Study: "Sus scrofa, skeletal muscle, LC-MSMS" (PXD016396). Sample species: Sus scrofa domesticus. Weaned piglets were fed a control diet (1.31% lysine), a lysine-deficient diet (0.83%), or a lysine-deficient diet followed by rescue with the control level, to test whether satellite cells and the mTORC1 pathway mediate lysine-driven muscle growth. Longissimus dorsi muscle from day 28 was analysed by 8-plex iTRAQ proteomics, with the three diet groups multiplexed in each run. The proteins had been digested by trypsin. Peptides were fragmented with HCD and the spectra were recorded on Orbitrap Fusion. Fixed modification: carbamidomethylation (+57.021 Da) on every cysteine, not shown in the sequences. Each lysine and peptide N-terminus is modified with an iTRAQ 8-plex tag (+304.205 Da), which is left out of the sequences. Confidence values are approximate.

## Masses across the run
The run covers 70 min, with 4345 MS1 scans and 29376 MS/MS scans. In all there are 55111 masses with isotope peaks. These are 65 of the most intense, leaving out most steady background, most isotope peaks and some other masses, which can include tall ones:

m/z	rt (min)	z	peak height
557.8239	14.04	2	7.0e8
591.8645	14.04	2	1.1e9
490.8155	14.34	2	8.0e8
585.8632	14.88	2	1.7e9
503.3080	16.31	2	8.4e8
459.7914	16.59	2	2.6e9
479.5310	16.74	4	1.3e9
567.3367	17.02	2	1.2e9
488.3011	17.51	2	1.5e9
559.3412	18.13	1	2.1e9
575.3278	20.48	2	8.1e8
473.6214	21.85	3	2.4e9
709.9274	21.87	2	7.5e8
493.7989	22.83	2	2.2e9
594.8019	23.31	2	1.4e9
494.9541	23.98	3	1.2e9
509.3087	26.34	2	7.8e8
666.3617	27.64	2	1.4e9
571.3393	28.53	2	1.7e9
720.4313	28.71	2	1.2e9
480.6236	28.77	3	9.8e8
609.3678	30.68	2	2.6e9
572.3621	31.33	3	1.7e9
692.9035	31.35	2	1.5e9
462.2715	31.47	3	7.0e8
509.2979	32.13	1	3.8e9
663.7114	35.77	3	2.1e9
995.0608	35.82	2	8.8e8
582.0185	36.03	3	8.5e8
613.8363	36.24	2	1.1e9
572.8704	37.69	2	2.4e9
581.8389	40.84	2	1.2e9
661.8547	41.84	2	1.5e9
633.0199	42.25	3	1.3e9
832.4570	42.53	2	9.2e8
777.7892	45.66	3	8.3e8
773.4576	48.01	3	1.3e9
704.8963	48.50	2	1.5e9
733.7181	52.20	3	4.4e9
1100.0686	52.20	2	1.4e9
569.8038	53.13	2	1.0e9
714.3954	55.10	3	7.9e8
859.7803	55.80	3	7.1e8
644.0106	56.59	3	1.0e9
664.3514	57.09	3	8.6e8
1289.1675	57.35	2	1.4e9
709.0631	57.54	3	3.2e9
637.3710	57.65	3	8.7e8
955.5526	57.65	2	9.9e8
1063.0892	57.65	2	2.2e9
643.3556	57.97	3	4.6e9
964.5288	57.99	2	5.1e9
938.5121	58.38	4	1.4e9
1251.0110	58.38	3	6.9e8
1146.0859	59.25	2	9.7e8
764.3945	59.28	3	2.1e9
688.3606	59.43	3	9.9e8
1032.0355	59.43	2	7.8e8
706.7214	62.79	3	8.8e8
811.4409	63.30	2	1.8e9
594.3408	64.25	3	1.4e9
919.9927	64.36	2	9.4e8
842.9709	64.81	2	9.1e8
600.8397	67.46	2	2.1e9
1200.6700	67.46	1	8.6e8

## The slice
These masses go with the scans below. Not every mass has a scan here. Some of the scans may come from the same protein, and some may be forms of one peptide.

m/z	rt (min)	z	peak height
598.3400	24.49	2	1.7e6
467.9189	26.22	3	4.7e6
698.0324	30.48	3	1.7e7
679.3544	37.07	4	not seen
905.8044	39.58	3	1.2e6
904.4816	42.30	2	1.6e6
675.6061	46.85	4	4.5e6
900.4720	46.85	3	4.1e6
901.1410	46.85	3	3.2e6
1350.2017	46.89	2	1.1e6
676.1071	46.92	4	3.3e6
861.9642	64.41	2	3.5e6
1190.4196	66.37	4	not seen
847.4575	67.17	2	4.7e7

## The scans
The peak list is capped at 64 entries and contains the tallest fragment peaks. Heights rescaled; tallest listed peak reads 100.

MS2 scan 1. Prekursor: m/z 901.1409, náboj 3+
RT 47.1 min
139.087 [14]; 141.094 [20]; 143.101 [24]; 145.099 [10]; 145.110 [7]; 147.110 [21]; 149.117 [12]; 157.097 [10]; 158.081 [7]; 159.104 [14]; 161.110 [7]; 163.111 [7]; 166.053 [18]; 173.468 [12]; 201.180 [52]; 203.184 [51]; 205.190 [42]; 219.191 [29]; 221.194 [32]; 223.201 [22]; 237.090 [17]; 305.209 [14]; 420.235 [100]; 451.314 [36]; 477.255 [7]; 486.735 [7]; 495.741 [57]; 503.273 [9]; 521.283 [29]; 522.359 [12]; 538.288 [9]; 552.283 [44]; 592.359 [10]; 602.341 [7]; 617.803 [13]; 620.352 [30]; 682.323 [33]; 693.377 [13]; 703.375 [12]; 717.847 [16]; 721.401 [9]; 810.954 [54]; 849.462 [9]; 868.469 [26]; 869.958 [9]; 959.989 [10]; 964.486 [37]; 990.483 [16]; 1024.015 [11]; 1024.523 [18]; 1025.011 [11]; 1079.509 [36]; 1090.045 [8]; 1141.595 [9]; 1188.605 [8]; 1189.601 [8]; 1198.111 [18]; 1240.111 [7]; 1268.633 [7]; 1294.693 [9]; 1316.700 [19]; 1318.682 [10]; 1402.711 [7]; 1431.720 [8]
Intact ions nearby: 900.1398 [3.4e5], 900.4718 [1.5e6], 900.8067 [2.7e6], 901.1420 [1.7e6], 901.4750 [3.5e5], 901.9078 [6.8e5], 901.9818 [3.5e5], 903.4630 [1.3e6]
Peaks accounted for:
y1+ 451.314
y2+ 522.359
y9+ 1294.693
y12++ 810.954
y13++ 868.469
b1+ 420.235
b2+ 521.283
b3+ 620.352
b4+ 721.401
b5+ 849.462
b6+ 964.486
b7+ 1079.509
b10++ 703.375
b15++ 959.989
b16++ 1024.015
b2-H2O+ 503.273
b3-H2O+ 602.341
a3+ 592.359
whole tag 305.209
b16++ M+1 1024.523
Leading candidate: DTVTQDN[+0.9840]GIRPSSLEQMAK as its M+2 isotope
Posterior probability: 90%
Runners-up: n/a
Source protein: Trifunctional enzyme subunit beta, mitochondrial (HADHB, A0A8D1ME30)

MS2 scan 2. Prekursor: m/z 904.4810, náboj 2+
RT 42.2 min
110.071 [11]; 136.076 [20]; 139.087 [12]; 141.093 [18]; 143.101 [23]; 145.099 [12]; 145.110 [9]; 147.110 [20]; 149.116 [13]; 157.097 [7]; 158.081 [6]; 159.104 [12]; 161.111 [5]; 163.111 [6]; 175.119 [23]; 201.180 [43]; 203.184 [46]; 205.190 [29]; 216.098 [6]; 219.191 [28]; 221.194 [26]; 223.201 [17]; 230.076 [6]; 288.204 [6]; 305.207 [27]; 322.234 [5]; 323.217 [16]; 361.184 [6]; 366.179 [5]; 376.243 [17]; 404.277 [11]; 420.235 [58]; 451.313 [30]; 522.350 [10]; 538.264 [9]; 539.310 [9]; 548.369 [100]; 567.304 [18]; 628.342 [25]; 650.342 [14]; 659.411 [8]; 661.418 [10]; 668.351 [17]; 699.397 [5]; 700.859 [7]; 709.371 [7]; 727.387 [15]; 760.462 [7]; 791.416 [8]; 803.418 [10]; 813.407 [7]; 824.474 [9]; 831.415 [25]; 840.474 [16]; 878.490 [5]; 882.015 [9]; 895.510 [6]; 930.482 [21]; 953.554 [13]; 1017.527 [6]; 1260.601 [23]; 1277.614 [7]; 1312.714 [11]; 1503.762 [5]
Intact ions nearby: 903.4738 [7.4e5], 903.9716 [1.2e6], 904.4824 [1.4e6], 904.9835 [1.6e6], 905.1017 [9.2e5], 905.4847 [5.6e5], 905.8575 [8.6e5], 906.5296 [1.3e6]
Peaks accounted for:
y1+ 451.313
y2+ 548.369
y5+ 878.490
b1+ 420.235
b2+ 567.304
b3+ 668.351
b4+ 831.415
b5+ 930.482
b6+ 1017.527
b8+ 1260.601
b3-H2O+ 650.342
b4-H2O+ 813.407
a2+ 539.310
a4+ 803.418
immonium Y 136.076
Leading candidate: DFTYVSQDPK
Posterior probability: 99%
Runners-up: n/a
Source protein: Trifunctional enzyme subunit beta, mitochondrial (HADHB, A0A8D1ME30)

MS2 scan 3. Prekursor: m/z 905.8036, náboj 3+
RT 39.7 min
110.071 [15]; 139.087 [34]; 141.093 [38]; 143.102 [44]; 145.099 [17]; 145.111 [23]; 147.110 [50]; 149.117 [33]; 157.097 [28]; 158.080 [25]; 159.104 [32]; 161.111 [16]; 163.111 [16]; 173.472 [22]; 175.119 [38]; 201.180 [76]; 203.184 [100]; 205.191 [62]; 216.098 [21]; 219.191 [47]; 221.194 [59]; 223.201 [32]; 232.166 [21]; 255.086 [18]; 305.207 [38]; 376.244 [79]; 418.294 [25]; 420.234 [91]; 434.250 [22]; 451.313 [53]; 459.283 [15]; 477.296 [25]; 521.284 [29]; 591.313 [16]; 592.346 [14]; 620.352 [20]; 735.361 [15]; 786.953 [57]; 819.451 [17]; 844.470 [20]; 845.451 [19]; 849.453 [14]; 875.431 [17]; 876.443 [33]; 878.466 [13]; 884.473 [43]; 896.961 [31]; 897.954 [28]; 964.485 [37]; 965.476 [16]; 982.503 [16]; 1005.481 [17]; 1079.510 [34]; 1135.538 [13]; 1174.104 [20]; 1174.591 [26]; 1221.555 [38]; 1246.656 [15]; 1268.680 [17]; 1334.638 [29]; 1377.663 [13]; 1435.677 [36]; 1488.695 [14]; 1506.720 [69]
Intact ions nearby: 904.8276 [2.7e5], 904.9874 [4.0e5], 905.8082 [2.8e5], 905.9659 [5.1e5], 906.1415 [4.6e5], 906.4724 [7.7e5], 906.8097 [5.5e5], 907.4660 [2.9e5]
Peaks accounted for:
y1+ 451.313
b1+ 420.234
b2+ 521.284
b3+ 620.352
b5+ 849.453
b6+ 964.485
b7+ 1079.510
a3+ 592.346
precursor-CH4SO+++ 884.473
Leading candidate: DTVTQDN[+0.9840]GIRPSSLEQM[+15.9949]AK
Posterior probability: 55%
Runners-up: n/a
Source protein: Trifunctional enzyme subunit beta, mitochondrial (HADHB, A0A8D1ME30), if the peptide is right

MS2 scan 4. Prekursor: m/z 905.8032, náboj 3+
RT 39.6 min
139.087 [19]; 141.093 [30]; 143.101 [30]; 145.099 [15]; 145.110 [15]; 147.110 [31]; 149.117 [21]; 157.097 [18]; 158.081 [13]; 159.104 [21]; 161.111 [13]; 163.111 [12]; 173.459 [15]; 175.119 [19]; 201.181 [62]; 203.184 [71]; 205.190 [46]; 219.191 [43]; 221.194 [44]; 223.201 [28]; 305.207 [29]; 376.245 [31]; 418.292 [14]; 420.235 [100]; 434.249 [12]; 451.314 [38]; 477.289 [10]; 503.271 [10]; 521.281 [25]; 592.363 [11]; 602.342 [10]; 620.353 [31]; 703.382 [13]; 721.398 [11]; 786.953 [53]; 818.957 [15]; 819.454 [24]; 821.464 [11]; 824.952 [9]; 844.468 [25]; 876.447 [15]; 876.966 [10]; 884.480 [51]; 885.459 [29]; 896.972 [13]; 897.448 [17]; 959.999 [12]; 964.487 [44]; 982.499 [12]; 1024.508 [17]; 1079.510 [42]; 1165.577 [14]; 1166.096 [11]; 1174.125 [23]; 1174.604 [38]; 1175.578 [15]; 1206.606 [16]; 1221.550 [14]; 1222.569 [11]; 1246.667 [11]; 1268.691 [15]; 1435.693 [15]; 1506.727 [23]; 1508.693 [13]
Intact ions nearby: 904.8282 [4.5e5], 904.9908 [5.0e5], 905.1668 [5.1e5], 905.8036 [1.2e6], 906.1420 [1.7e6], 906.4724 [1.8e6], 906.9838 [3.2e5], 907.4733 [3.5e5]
Peaks accounted for:
y1+ 451.314
y12++ 818.957
y13++ 876.447
b1+ 420.235
b2+ 521.281
b3+ 620.353
b4+ 721.398
b6+ 964.487
b7+ 1079.510
b15++ 959.999
y12-CH4SO++ 786.953
y13-CH4SO++ 844.468
b2-H2O+ 503.271
b3-H2O+ 602.342
b4-H2O+ 703.382
a3+ 592.363
y12++ M+1 819.454
Leading candidate: DTVTQDN[+0.9840]GIRPSSLEQM[+15.9949]AK
Posterior probability: 80%
Runners-up: n/a
Source protein: Trifunctional enzyme subunit beta, mitochondrial (HADHB, A0A8D1ME30), if the peptide is right

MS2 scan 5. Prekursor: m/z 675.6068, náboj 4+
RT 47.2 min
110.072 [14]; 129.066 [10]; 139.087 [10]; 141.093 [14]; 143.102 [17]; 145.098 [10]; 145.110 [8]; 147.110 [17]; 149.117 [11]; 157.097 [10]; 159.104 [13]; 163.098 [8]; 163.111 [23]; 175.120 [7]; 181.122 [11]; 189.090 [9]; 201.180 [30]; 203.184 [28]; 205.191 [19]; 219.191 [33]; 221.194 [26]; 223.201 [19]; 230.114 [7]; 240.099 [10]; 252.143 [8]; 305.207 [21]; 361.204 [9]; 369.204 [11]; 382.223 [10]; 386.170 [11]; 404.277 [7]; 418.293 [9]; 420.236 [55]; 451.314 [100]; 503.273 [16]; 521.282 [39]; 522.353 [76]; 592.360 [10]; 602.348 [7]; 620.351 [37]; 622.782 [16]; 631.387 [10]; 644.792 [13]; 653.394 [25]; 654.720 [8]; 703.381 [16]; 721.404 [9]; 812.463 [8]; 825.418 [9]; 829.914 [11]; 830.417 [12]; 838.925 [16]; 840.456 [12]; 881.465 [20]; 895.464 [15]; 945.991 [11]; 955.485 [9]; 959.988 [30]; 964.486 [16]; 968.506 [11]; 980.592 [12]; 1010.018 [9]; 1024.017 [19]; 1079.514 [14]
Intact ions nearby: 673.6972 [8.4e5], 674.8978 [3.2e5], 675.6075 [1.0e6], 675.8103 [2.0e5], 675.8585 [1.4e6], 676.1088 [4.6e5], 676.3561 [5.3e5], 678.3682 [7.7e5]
Peaks accounted for:
y1+ 451.314
y2+ 522.353
y3+ 653.394
b1+ 420.236
b2+ 521.282
b3+ 620.351
b4+ 721.404
b6+ 964.486
b7+ 1079.514
b13++ 838.925
b14++ 895.464
b15++ 959.988
b16++ 1024.017
b2-H2O+ 503.273
b3-H2O+ 602.348
b4-H2O+ 703.381
b13-H2O++ 829.914
b13-NH3++ 830.417
a3+ 592.360
internal TQ 230.114
Leading candidate: DTVTQDN[+0.9840]GIRPSSLEQMAK
Posterior probability: 98%
Runners-up: n/a
Source protein: Trifunctional enzyme subunit beta, mitochondrial (HADHB, A0A8D1ME30)

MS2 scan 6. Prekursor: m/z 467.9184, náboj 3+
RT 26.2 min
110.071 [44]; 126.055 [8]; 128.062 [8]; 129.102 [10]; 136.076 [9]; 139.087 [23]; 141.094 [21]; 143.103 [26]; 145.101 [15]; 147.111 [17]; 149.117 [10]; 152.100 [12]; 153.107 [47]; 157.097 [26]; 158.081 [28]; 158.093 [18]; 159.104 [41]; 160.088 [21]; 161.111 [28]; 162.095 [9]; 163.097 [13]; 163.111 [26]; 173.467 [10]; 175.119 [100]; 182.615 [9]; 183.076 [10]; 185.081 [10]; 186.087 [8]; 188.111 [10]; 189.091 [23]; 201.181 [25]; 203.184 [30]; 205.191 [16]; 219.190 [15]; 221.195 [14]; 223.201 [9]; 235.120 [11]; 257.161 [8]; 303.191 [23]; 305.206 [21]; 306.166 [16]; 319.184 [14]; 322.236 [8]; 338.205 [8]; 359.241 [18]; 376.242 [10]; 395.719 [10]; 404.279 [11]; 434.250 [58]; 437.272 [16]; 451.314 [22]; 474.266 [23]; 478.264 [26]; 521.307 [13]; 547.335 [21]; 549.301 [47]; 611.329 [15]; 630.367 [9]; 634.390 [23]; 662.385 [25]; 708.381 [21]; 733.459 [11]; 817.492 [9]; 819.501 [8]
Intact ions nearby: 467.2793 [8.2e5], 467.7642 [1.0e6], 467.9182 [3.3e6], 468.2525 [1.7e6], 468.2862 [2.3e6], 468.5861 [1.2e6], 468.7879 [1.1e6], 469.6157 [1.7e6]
Peaks accounted for:
y1+ 175.119
y3+ 359.241
y4+ 474.266
y5+ 611.329
y5++ 306.166
y6+ 708.381
b1+ 434.250
b2+ 547.335
y1-NH3+ 158.093
immonium H 110.071
Leading candidate: ELM[+15.9949]PHDLAR
Posterior probability: 99%
Runners-up: n/a
Source protein: Trifunctional enzyme subunit beta, mitochondrial (HADHB, A0A8D1ME30)

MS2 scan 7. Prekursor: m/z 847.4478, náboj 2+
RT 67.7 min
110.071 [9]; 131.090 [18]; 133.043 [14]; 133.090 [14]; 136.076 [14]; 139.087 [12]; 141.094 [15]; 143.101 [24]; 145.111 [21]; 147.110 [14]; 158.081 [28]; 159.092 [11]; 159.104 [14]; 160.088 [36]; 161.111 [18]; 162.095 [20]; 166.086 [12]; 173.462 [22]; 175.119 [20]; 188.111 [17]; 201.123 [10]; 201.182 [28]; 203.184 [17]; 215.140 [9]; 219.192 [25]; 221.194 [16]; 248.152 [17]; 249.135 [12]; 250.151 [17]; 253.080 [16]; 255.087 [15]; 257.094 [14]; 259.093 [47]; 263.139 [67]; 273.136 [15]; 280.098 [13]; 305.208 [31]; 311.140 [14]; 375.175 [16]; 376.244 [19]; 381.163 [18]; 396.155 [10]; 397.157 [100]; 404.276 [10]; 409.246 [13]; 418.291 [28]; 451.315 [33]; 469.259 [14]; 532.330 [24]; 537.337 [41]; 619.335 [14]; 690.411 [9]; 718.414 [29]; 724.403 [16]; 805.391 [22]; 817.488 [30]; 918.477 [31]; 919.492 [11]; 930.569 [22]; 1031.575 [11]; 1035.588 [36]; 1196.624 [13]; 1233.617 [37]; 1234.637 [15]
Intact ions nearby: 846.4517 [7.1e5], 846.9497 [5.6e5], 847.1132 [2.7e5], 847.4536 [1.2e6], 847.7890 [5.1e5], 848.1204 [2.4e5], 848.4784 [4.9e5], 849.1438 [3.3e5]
Peaks accounted for:
y1+ 166.086
y2+ 263.139
b1+ 376.244
b3+ 619.335
b5+ 805.391
b6+ 918.477
b7+ 1031.575
b9+ 1233.617
Leading candidate: AQDEGLLSDVVPF
Posterior probability: 99%
Runners-up: n/a
Source protein: Trifunctional enzyme subunit beta, mitochondrial (HADHB, A0A8D1ME30)

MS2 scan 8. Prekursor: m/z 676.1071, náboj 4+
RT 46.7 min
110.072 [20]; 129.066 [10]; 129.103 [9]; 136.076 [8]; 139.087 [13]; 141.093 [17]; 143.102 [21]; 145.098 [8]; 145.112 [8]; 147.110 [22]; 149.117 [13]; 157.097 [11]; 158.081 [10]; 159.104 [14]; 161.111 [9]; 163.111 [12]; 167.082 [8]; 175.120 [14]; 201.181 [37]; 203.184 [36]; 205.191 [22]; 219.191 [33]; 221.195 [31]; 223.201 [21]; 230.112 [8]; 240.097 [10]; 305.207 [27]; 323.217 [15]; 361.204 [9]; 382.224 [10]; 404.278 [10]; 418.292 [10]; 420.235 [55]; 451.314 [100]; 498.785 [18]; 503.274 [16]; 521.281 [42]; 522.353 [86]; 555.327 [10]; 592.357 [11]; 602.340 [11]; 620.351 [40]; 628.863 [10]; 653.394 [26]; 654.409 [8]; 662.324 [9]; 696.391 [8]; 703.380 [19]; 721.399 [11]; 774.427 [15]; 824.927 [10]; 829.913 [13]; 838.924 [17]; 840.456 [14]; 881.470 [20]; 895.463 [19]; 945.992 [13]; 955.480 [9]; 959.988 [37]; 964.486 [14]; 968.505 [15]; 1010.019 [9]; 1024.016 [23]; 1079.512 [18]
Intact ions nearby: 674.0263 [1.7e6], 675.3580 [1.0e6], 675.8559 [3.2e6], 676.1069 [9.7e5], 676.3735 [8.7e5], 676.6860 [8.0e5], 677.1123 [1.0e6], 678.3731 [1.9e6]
Peaks accounted for:
y1+ 451.314
y2+ 522.353
y3+ 653.394
b1+ 420.235
b2+ 521.281
b3+ 620.351
b4+ 721.399
b6+ 964.486
b7+ 1079.512
b13++ 838.924
b14++ 895.463
b15++ 959.988
b16++ 1024.016
b2-H2O+ 503.274
b3-H2O+ 602.340
b4-H2O+ 703.380
b13-H2O++ 829.913
a3+ 592.357
internal TQ 230.112
Leading candidate: DTVTQDN[+0.9840]GIRPSSLEQMAK as its M+2 isotope
Posterior probability: 90%
Runners-up: n/a
Source protein: Trifunctional enzyme subunit beta, mitochondrial (HADHB, A0A8D1ME30)

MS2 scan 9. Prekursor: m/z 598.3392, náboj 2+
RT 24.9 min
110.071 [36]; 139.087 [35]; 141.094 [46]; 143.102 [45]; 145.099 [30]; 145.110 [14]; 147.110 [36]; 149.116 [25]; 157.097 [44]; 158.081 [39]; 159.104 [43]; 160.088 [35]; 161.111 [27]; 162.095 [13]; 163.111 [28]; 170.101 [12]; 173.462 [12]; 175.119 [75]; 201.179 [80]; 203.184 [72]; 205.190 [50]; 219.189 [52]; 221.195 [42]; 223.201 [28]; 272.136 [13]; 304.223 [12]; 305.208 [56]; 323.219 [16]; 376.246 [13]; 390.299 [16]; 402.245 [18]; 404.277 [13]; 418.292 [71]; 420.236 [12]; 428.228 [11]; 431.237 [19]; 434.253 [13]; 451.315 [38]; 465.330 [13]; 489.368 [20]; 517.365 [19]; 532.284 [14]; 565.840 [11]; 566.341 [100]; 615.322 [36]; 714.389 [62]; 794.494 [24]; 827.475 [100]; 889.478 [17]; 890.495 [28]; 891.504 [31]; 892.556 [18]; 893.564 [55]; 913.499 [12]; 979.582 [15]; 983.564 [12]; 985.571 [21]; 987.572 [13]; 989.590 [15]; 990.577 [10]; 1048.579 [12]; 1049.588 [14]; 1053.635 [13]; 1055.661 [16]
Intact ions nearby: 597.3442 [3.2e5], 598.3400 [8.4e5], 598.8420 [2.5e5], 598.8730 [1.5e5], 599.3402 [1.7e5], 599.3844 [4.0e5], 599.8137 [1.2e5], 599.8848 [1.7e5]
Peaks accounted for:
y1+ 175.119
y4+ 431.237
y5+ 532.284
b1+ 418.292
b2+ 517.365
y2-NH3+ 272.136
y6-CH4SO+ 615.322
y7-CH4SO+ 714.389
a1+ 390.299
a2+ 489.368
precursor-CH4SO++ 566.341
Leading candidate: LVM[+15.9949]TAANR
Posterior probability: 90%
Runners-up: n/a
Source protein: Trifunctional enzyme subunit beta, mitochondrial (HADHB, A0A8D1ME30)

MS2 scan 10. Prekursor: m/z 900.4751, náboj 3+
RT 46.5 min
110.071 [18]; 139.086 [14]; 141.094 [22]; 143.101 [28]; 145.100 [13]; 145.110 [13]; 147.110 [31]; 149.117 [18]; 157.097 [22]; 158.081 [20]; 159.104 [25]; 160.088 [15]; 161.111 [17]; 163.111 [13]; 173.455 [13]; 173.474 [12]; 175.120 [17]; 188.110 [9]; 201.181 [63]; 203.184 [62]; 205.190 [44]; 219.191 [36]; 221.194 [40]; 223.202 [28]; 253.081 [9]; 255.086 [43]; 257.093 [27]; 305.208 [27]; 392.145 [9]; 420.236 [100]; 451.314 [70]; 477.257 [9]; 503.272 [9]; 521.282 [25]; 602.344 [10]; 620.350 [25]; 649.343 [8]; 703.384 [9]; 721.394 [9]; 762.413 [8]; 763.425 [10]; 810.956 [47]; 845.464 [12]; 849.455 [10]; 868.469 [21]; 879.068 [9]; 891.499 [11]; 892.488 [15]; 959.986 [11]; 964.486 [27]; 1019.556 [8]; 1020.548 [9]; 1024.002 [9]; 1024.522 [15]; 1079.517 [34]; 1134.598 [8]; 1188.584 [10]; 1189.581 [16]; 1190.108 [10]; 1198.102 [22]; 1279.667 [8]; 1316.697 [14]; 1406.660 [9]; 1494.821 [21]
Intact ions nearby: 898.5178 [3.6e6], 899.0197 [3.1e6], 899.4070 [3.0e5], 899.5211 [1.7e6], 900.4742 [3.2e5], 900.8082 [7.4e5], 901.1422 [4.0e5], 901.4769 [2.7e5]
The same neutral mass as scan 5, in a different charge state. The peaks in common include that scan's b2+, b3+, b4+, b6+, b7+, b15++, b16++ and y1+.
Peaks accounted for:
y1+ 451.314
y12++ 810.956
y13++ 868.469
b1+ 420.236
b2+ 521.282
b3+ 620.350
b4+ 721.394
b5+ 849.455
b6+ 964.486
b7+ 1079.517
b15++ 959.986
b16++ 1024.002
y5-H2O+ 892.488
b2-H2O+ 503.272
b3-H2O+ 602.344
b4-H2O+ 703.384
whole tag 305.208
Leading candidate: DTVTQDN[+0.9840]GIRPSSLEQMAK
Posterior probability: 99%
Runners-up: n/a
Source protein: Trifunctional enzyme subunit beta, mitochondrial (HADHB, A0A8D1ME30)

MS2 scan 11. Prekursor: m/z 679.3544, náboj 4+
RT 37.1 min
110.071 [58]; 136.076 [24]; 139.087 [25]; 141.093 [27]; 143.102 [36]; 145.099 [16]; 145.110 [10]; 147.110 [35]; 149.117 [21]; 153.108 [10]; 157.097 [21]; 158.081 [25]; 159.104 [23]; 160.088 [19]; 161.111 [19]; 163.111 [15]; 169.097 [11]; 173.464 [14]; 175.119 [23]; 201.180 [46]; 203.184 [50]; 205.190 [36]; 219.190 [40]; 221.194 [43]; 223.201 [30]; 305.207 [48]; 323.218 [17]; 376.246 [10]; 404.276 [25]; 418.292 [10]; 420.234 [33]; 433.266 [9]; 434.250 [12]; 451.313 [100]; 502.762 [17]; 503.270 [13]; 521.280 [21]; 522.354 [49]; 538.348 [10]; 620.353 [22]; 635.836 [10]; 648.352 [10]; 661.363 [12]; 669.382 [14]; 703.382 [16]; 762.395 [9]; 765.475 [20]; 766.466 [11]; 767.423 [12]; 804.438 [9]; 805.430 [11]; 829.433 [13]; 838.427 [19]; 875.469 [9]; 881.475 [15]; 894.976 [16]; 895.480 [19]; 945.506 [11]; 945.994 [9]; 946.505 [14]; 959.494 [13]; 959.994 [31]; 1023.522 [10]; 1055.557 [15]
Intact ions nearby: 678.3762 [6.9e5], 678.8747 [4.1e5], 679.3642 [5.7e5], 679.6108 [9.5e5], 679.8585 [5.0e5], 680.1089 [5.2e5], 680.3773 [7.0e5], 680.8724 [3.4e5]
Relative to scan 10, this peptide measures about 14.99 Da heavier. Shared peaks include that scan's b1+, b2+, b3+ and y1+.
Peaks accounted for:
y1+ 451.313
y2+ 522.354
y3+ 669.382
b1+ 420.234
b2+ 521.280
b3+ 620.353
b13++ 838.427
b14++ 894.976
b15++ 959.494
b16++ 1023.522
b2-H2O+ 503.270
b4-H2O+ 703.382
b13-H2O++ 829.433
b14++ M+1 895.480
Leading candidate: DTVTQDNGIRPSSLEQM[+15.9949]AK
Posterior probability: 99%
Runners-up: n/a
Source protein: Trifunctional enzyme subunit beta, mitochondrial (HADHB, A0A8D1ME30)

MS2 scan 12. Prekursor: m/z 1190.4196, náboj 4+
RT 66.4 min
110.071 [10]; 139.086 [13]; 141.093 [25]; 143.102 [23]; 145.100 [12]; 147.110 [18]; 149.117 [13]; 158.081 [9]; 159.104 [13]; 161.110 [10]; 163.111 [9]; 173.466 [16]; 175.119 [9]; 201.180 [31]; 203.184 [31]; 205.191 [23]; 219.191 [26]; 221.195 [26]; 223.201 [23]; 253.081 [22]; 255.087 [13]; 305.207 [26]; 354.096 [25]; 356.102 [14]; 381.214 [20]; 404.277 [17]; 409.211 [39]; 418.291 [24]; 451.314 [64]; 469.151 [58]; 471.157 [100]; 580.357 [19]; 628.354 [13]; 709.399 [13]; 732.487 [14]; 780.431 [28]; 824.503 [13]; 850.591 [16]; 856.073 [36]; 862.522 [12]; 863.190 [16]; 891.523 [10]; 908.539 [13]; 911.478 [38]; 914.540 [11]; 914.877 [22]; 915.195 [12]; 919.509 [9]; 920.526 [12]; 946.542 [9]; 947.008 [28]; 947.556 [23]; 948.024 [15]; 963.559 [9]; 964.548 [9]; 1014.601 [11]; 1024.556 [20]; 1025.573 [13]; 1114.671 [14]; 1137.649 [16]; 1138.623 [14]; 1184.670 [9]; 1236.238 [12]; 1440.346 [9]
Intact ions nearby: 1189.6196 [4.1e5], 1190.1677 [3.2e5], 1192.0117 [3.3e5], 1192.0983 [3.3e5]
Peaks accounted for:
y1+ 451.314
y2+ 580.357
y3+ 709.399
y4+ 780.431
y5+ 911.478
y6+ 1024.556
y7+ 1137.649
b1+ 418.291
b2+ 850.591
b7++ 856.073
b12++ 1114.671
b15++ 1236.238
b15+++ 824.503
b16+++ 862.522
b17+++ 891.523
b18+++ 920.526
Leading candidate: LKPAFIKPYGTVTAANSSFLTDGASAVLIMAEEK as its M+1 isotope
Posterior probability: 45%
Runners-up: LKPAFIKPYGTVTAAN[+0.9840]SSFLTDGASAVLIMAEEK (confidence 30%)
The 1 Da shift has two readings: isotope or deamidation.
Source protein: Trifunctional enzyme subunit beta, mitochondrial (HADHB, A0A8D1ME30), if the peptide is right

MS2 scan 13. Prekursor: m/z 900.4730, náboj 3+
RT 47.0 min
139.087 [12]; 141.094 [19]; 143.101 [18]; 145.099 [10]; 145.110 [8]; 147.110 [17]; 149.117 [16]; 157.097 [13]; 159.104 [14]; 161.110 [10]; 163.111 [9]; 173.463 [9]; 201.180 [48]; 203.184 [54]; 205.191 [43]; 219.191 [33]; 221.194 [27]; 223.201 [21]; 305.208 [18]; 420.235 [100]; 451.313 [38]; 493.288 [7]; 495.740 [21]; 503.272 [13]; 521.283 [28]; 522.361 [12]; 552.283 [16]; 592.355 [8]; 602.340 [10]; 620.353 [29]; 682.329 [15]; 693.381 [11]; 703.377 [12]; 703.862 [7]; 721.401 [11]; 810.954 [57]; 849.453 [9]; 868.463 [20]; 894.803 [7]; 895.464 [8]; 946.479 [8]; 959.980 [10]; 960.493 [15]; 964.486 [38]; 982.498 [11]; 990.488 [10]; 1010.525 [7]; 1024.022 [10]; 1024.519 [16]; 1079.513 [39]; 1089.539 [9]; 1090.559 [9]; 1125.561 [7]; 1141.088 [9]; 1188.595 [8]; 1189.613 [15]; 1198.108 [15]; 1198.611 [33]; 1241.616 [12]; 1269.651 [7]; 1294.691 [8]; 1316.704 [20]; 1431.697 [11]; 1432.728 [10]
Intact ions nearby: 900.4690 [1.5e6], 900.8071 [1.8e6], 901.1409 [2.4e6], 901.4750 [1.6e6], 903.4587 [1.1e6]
The same neutral mass as scan 5, in a different charge state and at about the same time. Recurring here: that scan's b4+, b6+, b7+, b14++, b15++, b16++, y1+ and y2+.
Peaks accounted for:
y1+ 451.313
y2+ 522.361
y9+ 1294.691
y12++ 810.954
y13++ 868.463
b1+ 420.235
b2+ 521.283
b3+ 620.353
b4+ 721.401
b5+ 849.453
b6+ 964.486
b7+ 1079.513
b10++ 703.377
b14++ 895.464
b15++ 959.980
b16++ 1024.022
b17++ 1089.539
b2-H2O+ 503.272
b3-H2O+ 602.340
b6-H2O+ 946.479
a2+ 493.288
a3+ 592.355
precursor-NH3+++ 894.803
b16++ M+1 1024.519
Leading candidate: DTVTQDN[+0.9840]GIRPSSLEQMAK
Posterior probability: 99%
Runners-up: n/a
Source protein: Trifunctional enzyme subunit beta, mitochondrial (HADHB, A0A8D1ME30)

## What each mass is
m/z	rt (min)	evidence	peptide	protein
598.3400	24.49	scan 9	LVM[+15.9949]TAANR	HADHB
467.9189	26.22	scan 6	ELM[+15.9949]PHDLAR	HADHB
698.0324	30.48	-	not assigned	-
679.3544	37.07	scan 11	DTVTQDNGIRPSSLEQM[+15.9949]AK	HADHB
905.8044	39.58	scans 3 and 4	DTVTQDN[+0.9840]GIRPSSLEQM[+15.9949]AK (uncertain)	HADHB, if the peptide is right
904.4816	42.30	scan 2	DFTYVSQDPK	HADHB
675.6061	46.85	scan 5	DTVTQDN[+0.9840]GIRPSSLEQMAK	HADHB
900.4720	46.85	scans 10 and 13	DTVTQDN[+0.9840]GIRPSSLEQMAK	HADHB
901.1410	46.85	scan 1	DTVTQDN[+0.9840]GIRPSSLEQMAK as its M+2 isotope	HADHB
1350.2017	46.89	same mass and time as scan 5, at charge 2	DTVTQDN[+0.9840]GIRPSSLEQMAK	HADHB
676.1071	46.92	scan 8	DTVTQDN[+0.9840]GIRPSSLEQMAK as its M+2 isotope	HADHB
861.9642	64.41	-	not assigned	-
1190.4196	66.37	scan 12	LKPAFIKPYGTVTAANSSFLTDGASAVLIMAEEK as its M+1 isotope (only a guess)	HADHB, if the peptide is right
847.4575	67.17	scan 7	AQDEGLLSDVVPF	HADHB

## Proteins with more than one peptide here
- Scans 1, 2, 5, 6, 7, 8, 9, 10, 11 and 13: 5 peptides of Trifunctional enzyme subunit beta, mitochondrial (HADHB, A0A8D1ME30). These scans cover residues 110-118, 292-304, 310-328, 376-385 and 474-481 of its 534 residues. Scans 3, 4 and 12 may belong here too.